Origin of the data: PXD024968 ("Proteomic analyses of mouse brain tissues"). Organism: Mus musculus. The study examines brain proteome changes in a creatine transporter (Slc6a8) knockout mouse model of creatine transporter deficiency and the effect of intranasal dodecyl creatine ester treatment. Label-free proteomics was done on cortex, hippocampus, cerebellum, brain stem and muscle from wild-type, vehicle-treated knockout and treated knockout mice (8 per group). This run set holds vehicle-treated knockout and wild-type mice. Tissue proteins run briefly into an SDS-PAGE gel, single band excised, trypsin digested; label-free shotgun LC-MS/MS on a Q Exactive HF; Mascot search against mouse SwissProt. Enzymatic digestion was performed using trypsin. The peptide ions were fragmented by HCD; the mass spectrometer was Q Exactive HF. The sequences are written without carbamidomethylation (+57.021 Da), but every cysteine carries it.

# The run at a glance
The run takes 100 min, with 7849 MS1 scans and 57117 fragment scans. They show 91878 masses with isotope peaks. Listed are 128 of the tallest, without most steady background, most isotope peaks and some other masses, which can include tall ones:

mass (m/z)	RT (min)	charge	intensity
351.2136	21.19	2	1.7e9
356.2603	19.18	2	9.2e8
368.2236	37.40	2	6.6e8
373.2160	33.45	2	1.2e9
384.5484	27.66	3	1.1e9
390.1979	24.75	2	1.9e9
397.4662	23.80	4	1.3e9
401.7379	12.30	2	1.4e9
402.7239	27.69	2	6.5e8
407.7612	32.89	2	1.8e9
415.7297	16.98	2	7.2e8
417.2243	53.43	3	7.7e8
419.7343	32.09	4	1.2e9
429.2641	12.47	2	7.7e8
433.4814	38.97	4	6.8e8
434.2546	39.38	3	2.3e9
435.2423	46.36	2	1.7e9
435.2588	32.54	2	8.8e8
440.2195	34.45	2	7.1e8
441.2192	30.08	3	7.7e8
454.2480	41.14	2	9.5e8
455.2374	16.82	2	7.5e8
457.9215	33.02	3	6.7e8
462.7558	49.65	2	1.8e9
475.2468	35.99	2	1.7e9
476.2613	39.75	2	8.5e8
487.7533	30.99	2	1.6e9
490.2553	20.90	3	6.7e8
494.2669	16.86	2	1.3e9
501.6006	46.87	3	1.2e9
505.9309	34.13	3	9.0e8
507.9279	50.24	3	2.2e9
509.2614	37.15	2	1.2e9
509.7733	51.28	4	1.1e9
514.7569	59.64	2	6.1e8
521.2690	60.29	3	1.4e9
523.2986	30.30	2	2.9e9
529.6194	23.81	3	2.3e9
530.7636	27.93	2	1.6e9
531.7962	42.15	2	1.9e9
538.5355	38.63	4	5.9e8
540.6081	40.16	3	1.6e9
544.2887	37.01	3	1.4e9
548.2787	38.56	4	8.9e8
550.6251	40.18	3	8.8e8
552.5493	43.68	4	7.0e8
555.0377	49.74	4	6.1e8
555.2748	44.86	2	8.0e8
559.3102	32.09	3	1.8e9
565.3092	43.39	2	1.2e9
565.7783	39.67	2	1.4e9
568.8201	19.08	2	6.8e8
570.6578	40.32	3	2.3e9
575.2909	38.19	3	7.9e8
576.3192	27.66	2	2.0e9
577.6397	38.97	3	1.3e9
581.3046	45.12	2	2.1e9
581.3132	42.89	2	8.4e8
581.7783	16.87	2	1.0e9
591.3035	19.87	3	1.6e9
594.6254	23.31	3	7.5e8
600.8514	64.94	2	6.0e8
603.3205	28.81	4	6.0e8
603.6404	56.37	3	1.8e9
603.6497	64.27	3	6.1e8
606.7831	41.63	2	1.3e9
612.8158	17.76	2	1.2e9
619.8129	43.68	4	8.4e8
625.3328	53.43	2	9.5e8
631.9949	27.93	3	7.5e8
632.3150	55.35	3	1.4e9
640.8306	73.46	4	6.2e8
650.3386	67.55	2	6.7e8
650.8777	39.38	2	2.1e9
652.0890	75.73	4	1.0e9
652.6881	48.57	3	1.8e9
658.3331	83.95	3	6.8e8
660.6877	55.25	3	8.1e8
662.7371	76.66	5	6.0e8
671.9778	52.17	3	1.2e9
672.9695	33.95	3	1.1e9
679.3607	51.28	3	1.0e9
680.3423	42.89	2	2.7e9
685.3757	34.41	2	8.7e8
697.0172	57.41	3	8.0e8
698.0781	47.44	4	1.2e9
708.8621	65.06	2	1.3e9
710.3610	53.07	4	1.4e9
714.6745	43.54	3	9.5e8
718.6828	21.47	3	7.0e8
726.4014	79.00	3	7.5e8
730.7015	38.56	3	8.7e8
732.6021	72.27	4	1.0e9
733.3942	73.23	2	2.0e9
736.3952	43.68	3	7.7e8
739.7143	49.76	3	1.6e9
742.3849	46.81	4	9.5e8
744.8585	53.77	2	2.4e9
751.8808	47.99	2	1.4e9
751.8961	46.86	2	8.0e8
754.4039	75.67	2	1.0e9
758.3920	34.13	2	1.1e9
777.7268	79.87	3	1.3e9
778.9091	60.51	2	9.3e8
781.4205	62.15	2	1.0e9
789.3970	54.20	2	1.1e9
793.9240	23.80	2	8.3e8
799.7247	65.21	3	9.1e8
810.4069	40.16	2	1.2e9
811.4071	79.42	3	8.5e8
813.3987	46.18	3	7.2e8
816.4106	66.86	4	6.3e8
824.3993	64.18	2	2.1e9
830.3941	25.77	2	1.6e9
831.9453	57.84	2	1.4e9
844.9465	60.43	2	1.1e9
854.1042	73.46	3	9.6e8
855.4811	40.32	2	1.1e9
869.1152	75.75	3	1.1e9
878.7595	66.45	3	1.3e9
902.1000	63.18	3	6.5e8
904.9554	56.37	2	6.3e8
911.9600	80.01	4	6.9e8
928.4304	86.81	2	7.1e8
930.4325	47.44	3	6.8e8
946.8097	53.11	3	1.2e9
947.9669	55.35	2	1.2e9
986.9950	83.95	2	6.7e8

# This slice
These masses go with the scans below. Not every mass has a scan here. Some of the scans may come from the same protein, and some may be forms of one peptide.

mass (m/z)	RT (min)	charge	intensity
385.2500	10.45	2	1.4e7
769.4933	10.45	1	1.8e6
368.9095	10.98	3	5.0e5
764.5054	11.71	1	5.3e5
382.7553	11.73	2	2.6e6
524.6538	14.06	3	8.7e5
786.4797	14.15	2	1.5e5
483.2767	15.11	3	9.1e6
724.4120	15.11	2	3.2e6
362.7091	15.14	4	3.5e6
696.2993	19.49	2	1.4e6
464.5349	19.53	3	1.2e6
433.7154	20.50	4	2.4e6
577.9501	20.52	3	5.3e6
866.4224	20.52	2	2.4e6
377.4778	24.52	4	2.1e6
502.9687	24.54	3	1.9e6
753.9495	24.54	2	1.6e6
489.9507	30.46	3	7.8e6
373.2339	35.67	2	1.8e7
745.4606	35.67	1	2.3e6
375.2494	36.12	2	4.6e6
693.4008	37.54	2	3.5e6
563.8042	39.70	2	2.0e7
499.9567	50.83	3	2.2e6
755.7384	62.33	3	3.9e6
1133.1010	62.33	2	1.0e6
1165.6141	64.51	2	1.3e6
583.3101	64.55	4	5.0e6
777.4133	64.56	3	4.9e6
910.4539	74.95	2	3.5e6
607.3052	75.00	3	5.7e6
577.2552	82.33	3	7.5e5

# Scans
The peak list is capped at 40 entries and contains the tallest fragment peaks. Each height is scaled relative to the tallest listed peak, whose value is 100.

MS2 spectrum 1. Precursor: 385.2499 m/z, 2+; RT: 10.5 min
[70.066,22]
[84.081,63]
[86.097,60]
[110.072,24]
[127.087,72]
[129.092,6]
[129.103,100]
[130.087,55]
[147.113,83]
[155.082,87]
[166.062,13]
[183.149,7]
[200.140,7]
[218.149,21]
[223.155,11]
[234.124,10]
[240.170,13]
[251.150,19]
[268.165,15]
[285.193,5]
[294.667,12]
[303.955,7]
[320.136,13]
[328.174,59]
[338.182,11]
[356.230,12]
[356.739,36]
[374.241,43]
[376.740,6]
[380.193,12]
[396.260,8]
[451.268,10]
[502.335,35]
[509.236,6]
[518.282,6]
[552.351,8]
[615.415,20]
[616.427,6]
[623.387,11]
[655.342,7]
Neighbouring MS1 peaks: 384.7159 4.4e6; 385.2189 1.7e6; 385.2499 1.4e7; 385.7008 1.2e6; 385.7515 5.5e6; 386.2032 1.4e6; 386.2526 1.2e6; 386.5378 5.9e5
Peptide: GPIKGVAK, secure
What each peak is: 147.113 is y1, 218.149 is y2, 374.241 is y4, 502.335 is y5, 615.415 is y6, 356.739 is y7²⁺, 155.082 is b2, 268.165 is b3, 396.260 is b4, 552.351 is b6, 623.387 is b7, 129.103 is y1-H2O, 130.087 is y1-NH3, 200.140 is y2-H2O, 356.230 is y4-H2O, 127.087 is a2, 240.170 is a3, 376.740 is precursor-NH3²⁺, 285.193 is internal-KGV, 70.066 is immonium P, 84.081 is immonium K-NH3, 86.097 is immonium L/I

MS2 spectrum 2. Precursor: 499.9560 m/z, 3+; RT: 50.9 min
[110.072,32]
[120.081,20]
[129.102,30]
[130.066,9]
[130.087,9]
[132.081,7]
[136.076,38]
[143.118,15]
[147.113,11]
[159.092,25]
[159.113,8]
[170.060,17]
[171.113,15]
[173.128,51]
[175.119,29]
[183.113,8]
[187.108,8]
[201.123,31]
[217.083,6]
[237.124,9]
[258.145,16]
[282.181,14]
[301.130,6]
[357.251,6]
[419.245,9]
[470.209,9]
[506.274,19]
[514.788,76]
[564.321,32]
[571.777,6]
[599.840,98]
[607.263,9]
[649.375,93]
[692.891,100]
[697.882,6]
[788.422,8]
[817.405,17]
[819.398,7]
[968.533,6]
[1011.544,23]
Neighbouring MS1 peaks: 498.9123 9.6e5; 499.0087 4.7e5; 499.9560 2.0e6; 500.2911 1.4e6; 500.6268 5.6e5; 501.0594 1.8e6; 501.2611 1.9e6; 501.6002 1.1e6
Peptide: LSVAVPQRVELMR, secure
What each peak is: 175.119 is y1, 419.245 is y3, 514.788 is y8²⁺, 564.321 is y9²⁺, 599.840 is y10²⁺, 649.375 is y11²⁺, 692.891 is y12²⁺, 201.123 is b2, 1011.544 is y8-NH3, 506.274 is y8-NH3²⁺, 183.113 is b2-H2O, 282.181 is b3-H2O, 173.128 is a2, 143.118 is internal-VA-CO, 159.113 is internal-SV-CO, 171.113 is internal-VA, 187.108 is internal-SV, 258.145 is internal-SVA

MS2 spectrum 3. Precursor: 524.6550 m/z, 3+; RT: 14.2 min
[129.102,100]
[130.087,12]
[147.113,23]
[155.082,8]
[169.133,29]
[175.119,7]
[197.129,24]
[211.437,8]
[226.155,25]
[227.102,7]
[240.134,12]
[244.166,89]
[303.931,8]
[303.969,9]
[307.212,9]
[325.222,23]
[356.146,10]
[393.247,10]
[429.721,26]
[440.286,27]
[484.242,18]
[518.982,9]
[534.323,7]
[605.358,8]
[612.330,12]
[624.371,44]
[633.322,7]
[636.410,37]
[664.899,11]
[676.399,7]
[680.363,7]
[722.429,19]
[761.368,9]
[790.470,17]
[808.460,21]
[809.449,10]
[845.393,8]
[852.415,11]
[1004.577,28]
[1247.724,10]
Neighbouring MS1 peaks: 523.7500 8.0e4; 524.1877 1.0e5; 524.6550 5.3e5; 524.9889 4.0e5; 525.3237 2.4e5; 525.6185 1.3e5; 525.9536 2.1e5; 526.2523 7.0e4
Peptide: KPVPEEKKPVPVPK, secure
What each peak is: 147.113 is y1, 244.166 is y2, 440.286 is y4, 636.410 is y6, 1247.724 is y11, 624.371 is y11²⁺, 722.429 is y13²⁺, 226.155 is b2, 325.222 is b3, 680.363 is b6, 808.460 is b7, 664.899 is b12²⁺, 129.102 is y1-H2O, 130.087 is y1-NH3, 307.212 is b3-H2O, 518.982 is precursor-NH3³⁺, 169.133 is internal-PV-CO, 197.129 is internal-PV, 227.102 is internal-PE, 356.146 is internal-PEE, 393.247 is internal-PVPV, 484.242 is internal-PEEK, 612.330 is internal-PEEKK

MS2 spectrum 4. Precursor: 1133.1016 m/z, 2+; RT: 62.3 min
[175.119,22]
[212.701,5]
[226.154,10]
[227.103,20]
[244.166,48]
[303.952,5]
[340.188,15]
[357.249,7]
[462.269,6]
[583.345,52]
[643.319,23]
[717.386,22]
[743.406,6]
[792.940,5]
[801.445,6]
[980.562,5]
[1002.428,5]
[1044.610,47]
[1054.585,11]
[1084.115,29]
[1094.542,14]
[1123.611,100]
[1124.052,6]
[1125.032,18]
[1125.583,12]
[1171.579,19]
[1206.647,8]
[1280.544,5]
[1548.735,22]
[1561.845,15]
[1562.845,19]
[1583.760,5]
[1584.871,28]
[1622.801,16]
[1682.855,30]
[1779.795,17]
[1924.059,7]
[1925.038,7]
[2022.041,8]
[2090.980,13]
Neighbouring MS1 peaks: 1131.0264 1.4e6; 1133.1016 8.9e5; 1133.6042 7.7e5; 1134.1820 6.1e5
Peptide: IAIITQREES[+79.9663]PPPAVPEIPK, probable
What each peak is: 244.166 is y2, 357.249 is y3, 583.345 is y5, 1044.610 is y10, 1054.585 is b9, 1682.855 is b15, 2022.041 is b18, 226.154 is y2-H2O, 1123.611 is b10-H3PO4, 743.406 is b14-H3PO4²⁺, 1584.871 is b15-H3PO4, 792.940 is b15-H3PO4²⁺, 1924.059 is b18-H3PO4, 1084.115 is precursor-H3PO4²⁺, 227.103 is internal-PE, 340.188 is internal-PEI, 462.269 is internal-PPPAV

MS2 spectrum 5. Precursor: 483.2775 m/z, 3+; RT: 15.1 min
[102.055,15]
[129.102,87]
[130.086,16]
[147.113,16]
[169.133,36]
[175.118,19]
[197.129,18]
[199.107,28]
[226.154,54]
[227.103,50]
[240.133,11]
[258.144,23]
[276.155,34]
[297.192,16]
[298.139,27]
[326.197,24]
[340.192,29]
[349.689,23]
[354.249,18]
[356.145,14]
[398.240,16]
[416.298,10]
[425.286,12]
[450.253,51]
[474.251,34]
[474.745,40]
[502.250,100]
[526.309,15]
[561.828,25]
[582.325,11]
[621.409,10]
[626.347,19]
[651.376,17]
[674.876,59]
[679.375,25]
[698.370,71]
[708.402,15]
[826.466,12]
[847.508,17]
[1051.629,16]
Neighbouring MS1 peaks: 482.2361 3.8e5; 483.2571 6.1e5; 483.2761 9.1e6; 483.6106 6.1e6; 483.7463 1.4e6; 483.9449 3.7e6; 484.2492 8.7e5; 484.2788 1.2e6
Peptide: VPEAPKKPVPEEK, secure
What each peak is: 147.113 is y1, 276.155 is y2, 502.250 is y4, 698.370 is y6, 349.689 is y6²⁺, 826.466 is y7, 526.309 is y9²⁺, 561.828 is y10²⁺, 626.347 is y11²⁺, 674.876 is y12²⁺, 450.253 is y12³⁺, 197.129 is b2, 847.508 is b8, 129.102 is y1-H2O, 130.086 is y1-NH3, 258.144 is y2-H2O, 169.133 is a2, 199.107 is internal-PE-CO, 226.154 is internal-PK, 227.103 is internal-PE, 297.192 is internal-APK, 298.139 is internal-PEA, 354.249 is internal-PKK, 356.145 is internal-PEE, 425.286 is internal-APKK, 102.055 is immonium E

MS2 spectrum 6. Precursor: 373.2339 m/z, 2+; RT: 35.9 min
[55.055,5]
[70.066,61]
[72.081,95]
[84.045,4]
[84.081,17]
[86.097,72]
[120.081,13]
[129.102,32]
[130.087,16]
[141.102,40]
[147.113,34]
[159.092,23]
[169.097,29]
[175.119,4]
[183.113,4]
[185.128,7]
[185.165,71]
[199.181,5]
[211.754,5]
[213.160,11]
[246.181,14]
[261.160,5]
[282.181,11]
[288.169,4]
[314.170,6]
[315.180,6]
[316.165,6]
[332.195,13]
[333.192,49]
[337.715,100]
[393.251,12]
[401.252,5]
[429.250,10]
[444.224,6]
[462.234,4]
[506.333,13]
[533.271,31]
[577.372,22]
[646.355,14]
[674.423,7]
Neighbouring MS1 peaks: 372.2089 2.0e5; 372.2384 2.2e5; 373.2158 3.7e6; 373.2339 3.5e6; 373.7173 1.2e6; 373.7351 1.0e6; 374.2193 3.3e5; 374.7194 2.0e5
Peptide: APAIFVK, secure
What each peak is: 147.113 is y1, 246.181 is y2, 393.251 is y3, 506.333 is y4, 577.372 is y5, 674.423 is y6, 337.715 is y6²⁺, 169.097 is b2, 129.102 is y1-H2O, 130.087 is y1-NH3, 141.102 is a2, 185.128 is internal-AI, 261.160 is internal-IF, 282.181 is internal-PAI, 332.195 is internal-AIF, 429.250 is internal-PAIF, 70.066 is immonium P, 72.081 is immonium V, 84.081 is immonium K-NH3, 86.097 is immonium L/I, 120.081 is immonium F

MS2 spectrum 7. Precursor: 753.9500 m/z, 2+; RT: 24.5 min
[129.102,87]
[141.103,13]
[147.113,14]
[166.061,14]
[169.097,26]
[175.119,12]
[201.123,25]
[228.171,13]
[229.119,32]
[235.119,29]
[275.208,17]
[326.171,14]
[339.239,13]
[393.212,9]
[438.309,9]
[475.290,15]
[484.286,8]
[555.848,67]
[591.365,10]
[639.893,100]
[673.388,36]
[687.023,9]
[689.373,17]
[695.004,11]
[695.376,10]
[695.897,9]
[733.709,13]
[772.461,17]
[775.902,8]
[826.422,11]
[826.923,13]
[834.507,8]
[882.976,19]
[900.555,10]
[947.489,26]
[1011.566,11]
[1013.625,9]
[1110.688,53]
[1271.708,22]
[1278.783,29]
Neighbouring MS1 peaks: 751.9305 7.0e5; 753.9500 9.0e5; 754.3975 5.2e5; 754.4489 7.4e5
Peptide: VEPAPLKVPTAEKK, secure
What each peak is: 147.113 is y1, 275.208 is y2, 475.290 is y4, 673.388 is y6, 772.461 is y7, 900.555 is y8, 1110.688 is y10, 555.848 is y10²⁺, 591.365 is y11²⁺, 1278.783 is y12, 639.893 is y12²⁺, 229.119 is b2, 326.171 is b3, 834.507 is b8, 129.102 is y1-H2O, 695.897 is y13-NH3²⁺, 201.123 is a2, 141.103 is internal-PA-CO, 169.097 is internal-PA, 228.171 is internal-KV, 339.239 is internal-PLK, 438.309 is internal-PLKV

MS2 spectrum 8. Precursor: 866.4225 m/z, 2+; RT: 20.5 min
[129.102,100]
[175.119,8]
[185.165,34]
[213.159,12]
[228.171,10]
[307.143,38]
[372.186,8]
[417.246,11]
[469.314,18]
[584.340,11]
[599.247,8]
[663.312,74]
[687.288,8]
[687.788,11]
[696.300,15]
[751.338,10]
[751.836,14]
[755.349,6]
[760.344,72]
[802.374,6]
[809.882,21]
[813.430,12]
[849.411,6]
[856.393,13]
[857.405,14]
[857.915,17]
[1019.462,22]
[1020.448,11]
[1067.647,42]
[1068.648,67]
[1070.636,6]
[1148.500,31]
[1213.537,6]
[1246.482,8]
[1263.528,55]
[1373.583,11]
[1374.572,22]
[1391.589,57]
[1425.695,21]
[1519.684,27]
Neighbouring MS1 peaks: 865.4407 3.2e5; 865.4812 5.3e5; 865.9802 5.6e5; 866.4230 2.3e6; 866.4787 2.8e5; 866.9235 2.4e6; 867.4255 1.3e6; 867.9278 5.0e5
Peptide: IVKQDEYTRYECK, secure
What each peak is: 307.143 is y2, 599.247 is y4, 755.349 is y5, 856.393 is y6, 1019.462 is y7, 1148.500 is y8, 1263.528 is y9, 1391.589 is y10, 696.300 is y10²⁺, 1519.684 is y11, 760.344 is y11²⁺, 809.882 is y12²⁺, 213.159 is b2, 469.314 is b4, 584.340 is b5, 1425.695 is b11, 129.102 is y1-H2O, 1373.583 is y10-H2O, 1374.572 is y10-NH3, 687.288 is y10-H2O²⁺, 687.788 is y10-NH3²⁺, 751.338 is y11-H2O²⁺, 751.836 is y11-NH3²⁺, 185.165 is a2, 857.915 is precursor-NH3²⁺, 228.171 is internal-VK, 372.186 is internal-KQD

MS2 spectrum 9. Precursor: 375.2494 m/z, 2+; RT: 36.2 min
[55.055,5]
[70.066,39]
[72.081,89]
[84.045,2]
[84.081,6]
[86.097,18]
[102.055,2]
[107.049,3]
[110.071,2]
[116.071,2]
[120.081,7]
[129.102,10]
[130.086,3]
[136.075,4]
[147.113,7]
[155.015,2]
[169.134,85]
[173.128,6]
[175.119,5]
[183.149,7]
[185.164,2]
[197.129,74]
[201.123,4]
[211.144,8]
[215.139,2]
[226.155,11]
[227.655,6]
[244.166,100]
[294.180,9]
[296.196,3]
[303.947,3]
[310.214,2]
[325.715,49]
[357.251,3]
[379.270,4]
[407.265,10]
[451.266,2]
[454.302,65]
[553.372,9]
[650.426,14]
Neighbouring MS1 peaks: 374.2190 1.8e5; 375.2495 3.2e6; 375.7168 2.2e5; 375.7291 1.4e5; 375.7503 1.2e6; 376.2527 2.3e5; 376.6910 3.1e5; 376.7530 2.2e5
Peptide: VPVPIPK, secure
What each peak is: 147.113 is y1, 244.166 is y2, 357.251 is y3, 454.302 is y4, 227.655 is y4²⁺, 553.372 is y5, 650.426 is y6, 325.715 is y6²⁺, 197.129 is b2, 296.196 is b3, 129.102 is y1-H2O, 130.086 is y1-NH3, 226.155 is y2-H2O, 169.134 is a2, 183.149 is internal-PI-CO, 211.144 is internal-PI, 294.180 is internal-PVP, 310.214 is internal-VPI, 407.265 is internal-PVPI, 70.066 is immonium P, 72.081 is immonium V, 84.081 is immonium K-NH3, 86.097 is immonium L/I

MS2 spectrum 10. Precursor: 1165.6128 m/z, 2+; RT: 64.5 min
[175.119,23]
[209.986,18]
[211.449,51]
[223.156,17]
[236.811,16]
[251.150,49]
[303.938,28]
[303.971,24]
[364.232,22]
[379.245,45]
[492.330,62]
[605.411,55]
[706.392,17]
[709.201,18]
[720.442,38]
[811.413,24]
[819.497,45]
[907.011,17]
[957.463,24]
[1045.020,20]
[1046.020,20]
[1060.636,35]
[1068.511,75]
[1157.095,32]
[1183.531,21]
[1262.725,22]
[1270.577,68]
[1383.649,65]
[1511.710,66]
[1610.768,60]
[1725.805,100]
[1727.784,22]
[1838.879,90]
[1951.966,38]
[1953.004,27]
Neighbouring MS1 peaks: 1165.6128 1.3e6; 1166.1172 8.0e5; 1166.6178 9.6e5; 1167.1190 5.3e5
Peptide: KLHIIDVQLSDAGEYTCVLR, secure
What each peak is: 175.119 is y1, 811.413 is y6, 1068.511 is y9, 1183.531 is y10, 1270.577 is y11, 1383.649 is y12, 1511.710 is y13, 1610.768 is y14, 1725.805 is y15, 1838.879 is y16, 1951.966 is y17, 1045.020 is y18²⁺, 379.245 is b3, 492.330 is b4, 605.411 is b5, 720.442 is b6, 819.497 is b7, 1060.636 is b9, 1262.725 is b11, 1157.095 is precursor-NH3²⁺, 223.156 is internal-LH-CO, 251.150 is internal-LH, 364.232 is internal-LHI

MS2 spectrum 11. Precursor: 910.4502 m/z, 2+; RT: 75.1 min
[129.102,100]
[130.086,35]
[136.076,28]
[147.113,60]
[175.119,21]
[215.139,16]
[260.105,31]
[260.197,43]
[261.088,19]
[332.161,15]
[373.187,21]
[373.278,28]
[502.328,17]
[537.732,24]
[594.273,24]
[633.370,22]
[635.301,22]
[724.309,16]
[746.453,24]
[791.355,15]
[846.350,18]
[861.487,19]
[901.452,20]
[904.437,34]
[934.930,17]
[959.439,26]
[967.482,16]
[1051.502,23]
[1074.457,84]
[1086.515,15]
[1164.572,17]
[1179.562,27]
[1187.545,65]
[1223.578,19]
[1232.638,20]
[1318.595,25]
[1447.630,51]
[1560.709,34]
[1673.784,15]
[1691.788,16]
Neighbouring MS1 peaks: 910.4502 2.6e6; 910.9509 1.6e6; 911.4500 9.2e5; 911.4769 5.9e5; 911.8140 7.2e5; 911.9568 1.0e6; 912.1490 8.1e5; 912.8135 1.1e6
Peptide: KGSGEEEEIDIMELLK, secure
What each peak is: 147.113 is y1, 260.197 is y2, 373.278 is y3, 502.328 is y4, 633.370 is y5, 746.453 is y6, 861.487 is y7, 1232.638 is y10, 1691.788 is y15, 846.350 is b8, 959.439 is b9, 1074.457 is b10, 537.732 is b10²⁺, 1187.545 is b11, 594.273 is b11²⁺, 1318.595 is b12, 1447.630 is b13, 724.309 is b13²⁺, 1560.709 is b14, 1673.784 is b15, 129.102 is y1-H2O, 130.086 is y1-NH3, 901.452 is precursor-H2O²⁺, 261.088 is internal-ME

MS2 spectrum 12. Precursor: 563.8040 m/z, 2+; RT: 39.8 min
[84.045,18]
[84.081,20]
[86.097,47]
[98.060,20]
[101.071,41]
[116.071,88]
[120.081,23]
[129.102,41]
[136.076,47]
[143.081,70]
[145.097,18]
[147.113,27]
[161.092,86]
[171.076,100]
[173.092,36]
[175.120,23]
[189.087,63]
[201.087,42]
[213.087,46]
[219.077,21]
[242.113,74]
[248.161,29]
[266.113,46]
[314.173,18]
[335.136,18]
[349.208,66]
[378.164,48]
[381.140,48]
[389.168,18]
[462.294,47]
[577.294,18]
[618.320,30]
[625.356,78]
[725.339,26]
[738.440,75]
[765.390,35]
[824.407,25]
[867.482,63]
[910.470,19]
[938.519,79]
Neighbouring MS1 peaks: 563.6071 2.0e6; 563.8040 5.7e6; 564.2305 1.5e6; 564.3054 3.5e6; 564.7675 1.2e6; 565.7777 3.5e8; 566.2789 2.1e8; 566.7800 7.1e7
Peptide: STAELYLTTK, secure
What each peak is: 147.113 is y1, 248.161 is y2, 349.208 is y3, 462.294 is y4, 625.356 is y5, 738.440 is y6, 867.482 is y7, 938.519 is y8, 189.087 is b2, 389.168 is b4, 129.102 is y1-H2O, 171.076 is b2-H2O, 242.113 is b3-H2O, 161.092 is a2, 145.097 is internal-TA-CO, 173.092 is internal-TA, 201.087 is internal-AE, 314.173 is internal-AEL, 84.045 is immonium E-H2O, 84.081 is immonium K-NH3, 86.097 is immonium L/I, 136.076 is immonium Y

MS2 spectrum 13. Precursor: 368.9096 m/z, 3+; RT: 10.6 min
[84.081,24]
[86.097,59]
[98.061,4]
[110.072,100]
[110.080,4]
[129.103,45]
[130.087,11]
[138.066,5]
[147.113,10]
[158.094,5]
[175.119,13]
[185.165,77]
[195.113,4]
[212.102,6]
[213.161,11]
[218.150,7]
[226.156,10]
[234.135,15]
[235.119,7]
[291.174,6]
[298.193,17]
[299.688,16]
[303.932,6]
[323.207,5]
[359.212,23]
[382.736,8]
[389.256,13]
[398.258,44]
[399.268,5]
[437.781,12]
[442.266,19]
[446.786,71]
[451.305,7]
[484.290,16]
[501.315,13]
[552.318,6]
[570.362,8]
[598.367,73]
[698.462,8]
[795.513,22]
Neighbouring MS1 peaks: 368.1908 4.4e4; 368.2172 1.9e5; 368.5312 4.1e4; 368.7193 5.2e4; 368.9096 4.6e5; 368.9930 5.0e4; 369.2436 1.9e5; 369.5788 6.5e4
Peptide: VIPPKKPPTK, secure
What each peak is: 147.113 is y1, 442.266 is y4, 570.362 is y5, 698.462 is y6, 795.513 is y7, 398.258 is y7²⁺, 446.786 is y8²⁺, 298.193 is y8³⁺, 213.161 is b2, 129.103 is y1-H2O, 130.087 is y1-NH3, 437.781 is y8-H2O²⁺, 389.256 is b4-H2O, 185.165 is a2, 195.113 is internal-PP, 226.156 is internal-PK, 323.207 is internal-PPK, 451.305 is internal-PPKK, 84.081 is immonium K-NH3, 86.097 is immonium L/I

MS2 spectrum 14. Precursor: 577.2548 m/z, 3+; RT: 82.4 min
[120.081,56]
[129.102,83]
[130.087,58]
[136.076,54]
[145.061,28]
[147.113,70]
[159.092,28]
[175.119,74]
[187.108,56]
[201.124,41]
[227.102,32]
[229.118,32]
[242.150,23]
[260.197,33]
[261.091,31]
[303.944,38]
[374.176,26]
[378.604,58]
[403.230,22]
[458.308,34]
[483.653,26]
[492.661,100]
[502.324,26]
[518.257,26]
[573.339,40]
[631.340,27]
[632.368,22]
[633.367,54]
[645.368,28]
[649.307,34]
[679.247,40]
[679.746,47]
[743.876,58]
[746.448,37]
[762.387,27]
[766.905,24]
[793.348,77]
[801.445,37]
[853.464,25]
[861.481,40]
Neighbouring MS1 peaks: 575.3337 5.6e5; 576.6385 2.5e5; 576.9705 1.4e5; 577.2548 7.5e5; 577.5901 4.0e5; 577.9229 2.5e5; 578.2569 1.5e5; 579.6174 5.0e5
Against scan 11, the neutral mass is about 90.14 Da lighter. Shared peaks include scan 11's y1, y2, y4, y5, y6 and y7.
Peptide: GSGEEEEIDIMELLK with a calcium ion in place of two protons (+37.947 Da) (unlocalised), probable
What each peak is: 147.113 is y1, 260.197 is y2, 502.324 is y4, 633.367 is y5, 746.448 is y6, 861.481 is y7, 793.348 is y13²⁺, 145.061 is b2, 129.102 is y1-H2O, 130.087 is y1-NH3, 374.176 is internal-IME

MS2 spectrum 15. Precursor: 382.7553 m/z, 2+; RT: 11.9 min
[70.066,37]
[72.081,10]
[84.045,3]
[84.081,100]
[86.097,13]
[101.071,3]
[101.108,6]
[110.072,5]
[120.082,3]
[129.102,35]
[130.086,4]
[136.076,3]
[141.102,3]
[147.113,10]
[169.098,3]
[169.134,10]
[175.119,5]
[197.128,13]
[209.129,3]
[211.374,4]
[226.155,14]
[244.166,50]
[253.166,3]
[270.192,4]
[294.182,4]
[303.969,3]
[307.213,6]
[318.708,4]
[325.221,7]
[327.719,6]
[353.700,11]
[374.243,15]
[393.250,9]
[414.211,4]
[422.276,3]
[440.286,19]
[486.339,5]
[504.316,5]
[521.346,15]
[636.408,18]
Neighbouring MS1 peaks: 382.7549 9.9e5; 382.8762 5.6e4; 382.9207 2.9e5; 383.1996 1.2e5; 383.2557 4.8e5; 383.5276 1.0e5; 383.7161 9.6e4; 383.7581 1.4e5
Compared with scan 3, the neutral mass is about 807.45 Da lighter. Recurring here: scan 3's b2, b3, y1, y2, y4 and y6. Shifted by that mass, divided by the ion's charge: scan 3's y13²⁺ to 318.708 (y6²⁺ here).
Peptide: KPVPVPK, secure
What each peak is: 147.113 is y1, 244.166 is y2, 440.286 is y4, 636.408 is y6, 318.708 is y6²⁺, 226.155 is b2, 325.221 is b3, 422.276 is b4, 521.346 is b5, 129.102 is y1-H2O, 130.086 is y1-NH3, 209.129 is b2-NH3, 307.213 is b3-H2O, 504.316 is b5-NH3, 101.108 is a1, 374.243 is precursor-NH3²⁺, 169.134 is internal-PV-CO, 197.128 is internal-PV, 294.182 is internal-PVP, 393.250 is internal-PVPV, 70.066 is immonium P, 72.081 is immonium V, 84.081 is immonium K-NH3

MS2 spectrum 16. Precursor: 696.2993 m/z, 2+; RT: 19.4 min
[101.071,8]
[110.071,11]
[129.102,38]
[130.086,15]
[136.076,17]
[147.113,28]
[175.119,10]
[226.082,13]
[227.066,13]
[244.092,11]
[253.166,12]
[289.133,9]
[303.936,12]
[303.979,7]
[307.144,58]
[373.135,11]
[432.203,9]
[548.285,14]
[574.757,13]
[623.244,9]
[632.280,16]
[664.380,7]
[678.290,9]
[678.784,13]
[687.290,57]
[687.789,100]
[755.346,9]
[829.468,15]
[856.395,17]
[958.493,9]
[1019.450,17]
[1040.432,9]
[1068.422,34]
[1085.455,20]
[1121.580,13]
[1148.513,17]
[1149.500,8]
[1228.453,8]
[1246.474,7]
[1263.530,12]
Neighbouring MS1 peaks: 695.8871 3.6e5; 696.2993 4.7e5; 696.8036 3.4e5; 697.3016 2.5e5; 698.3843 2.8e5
Relative to scan 8, the neutral mass is about 340.25 Da lighter. Recurring here: that scan's y2, y5, y6, y7, y8 and y9. Shifted by that mass: scan 8's b5 to 244.092 (b2 here), b11 to 1085.455 (b8 here).
Peptide: QDEYTRYECK, secure
What each peak is: 147.113 is y1, 307.144 is y2, 755.346 is y5, 856.395 is y6, 1019.450 is y7, 1148.513 is y8, 574.757 is y8²⁺, 1263.530 is y9, 244.092 is b2, 373.135 is b3, 1085.455 is b8, 623.244 is b9²⁺, 129.102 is y1-H2O, 130.086 is y1-NH3, 289.133 is y2-H2O, 226.082 is b2-H2O, 227.066 is b2-NH3, 1068.422 is b8-NH3, 1228.453 is b9-NH3, 101.071 is a1, 687.290 is precursor-H2O²⁺, 687.789 is precursor-NH3²⁺, 136.076 is immonium Y

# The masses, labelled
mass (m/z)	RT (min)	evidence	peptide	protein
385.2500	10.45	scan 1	GPIKGVAK	Ttn
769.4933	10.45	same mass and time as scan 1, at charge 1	GPIKGVAK	Ttn
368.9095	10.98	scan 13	VIPPKKPPTK	Ttn
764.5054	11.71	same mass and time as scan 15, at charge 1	KPVPVPK	Ttn
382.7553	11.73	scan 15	KPVPVPK	Ttn
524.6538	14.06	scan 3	KPVPEEKKPVPVPK	Ttn
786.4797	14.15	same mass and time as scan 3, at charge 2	KPVPEEKKPVPVPK	Ttn
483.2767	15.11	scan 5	VPEAPKKPVPEEK	Ttn
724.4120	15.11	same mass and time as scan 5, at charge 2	VPEAPKKPVPEEK	Ttn
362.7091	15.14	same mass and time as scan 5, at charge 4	VPEAPKKPVPEEK	Ttn
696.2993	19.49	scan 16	QDEYTRYECK	Ttn
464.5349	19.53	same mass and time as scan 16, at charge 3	QDEYTRYECK	Ttn
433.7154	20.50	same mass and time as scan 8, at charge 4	IVKQDEYTRYECK	Ttn
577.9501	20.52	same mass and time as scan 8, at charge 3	IVKQDEYTRYECK	Ttn
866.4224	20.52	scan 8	IVKQDEYTRYECK	Ttn
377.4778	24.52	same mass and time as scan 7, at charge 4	VEPAPLKVPTAEKK	Ttn
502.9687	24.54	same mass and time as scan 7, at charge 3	VEPAPLKVPTAEKK	Ttn
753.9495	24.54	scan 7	VEPAPLKVPTAEKK	Ttn
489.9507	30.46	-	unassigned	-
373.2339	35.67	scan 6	APAIFVK	Ttn
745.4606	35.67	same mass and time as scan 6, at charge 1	APAIFVK	Ttn
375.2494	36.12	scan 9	VPVPIPK	Ttn
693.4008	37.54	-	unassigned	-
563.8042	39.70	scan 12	STAELYLTTK	Ttn
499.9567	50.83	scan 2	LSVAVPQRVELMR	Ttn
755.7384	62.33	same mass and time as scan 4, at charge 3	IAIITQREES[+79.9663]PPPAVPEIPK	Ttn
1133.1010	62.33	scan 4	IAIITQREES[+79.9663]PPPAVPEIPK	Ttn
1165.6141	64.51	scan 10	KLHIIDVQLSDAGEYTCVLR	Ttn
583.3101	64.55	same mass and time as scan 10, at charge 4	KLHIIDVQLSDAGEYTCVLR	Ttn
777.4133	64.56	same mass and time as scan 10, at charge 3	KLHIIDVQLSDAGEYTCVLR	Ttn
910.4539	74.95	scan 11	KGSGEEEEIDIMELLK	Ttn
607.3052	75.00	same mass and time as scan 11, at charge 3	KGSGEEEEIDIMELLK	Ttn
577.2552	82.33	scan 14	GSGEEEEIDIMELLK + a calcium ion in place of two protons (+37.947 Da) (site open)	Ttn

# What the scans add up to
- Scans 1, 2, 3, 4, 5, 6, 7, 8, 9, 10, 11, 12, 13, 14, 15 and 16: 16 peptides of Titin (Ttn, A2ASS6). These scans cover residues 8204-8216, 8754-8760, 9457-9472, 9805-9814, 10187-10193, 10202-10214, 10272-10291, 10356-10368, 10860-10873, 11384-11393, 12709-12722, 12860-12867 and 12963-12982 of its 35213 residues.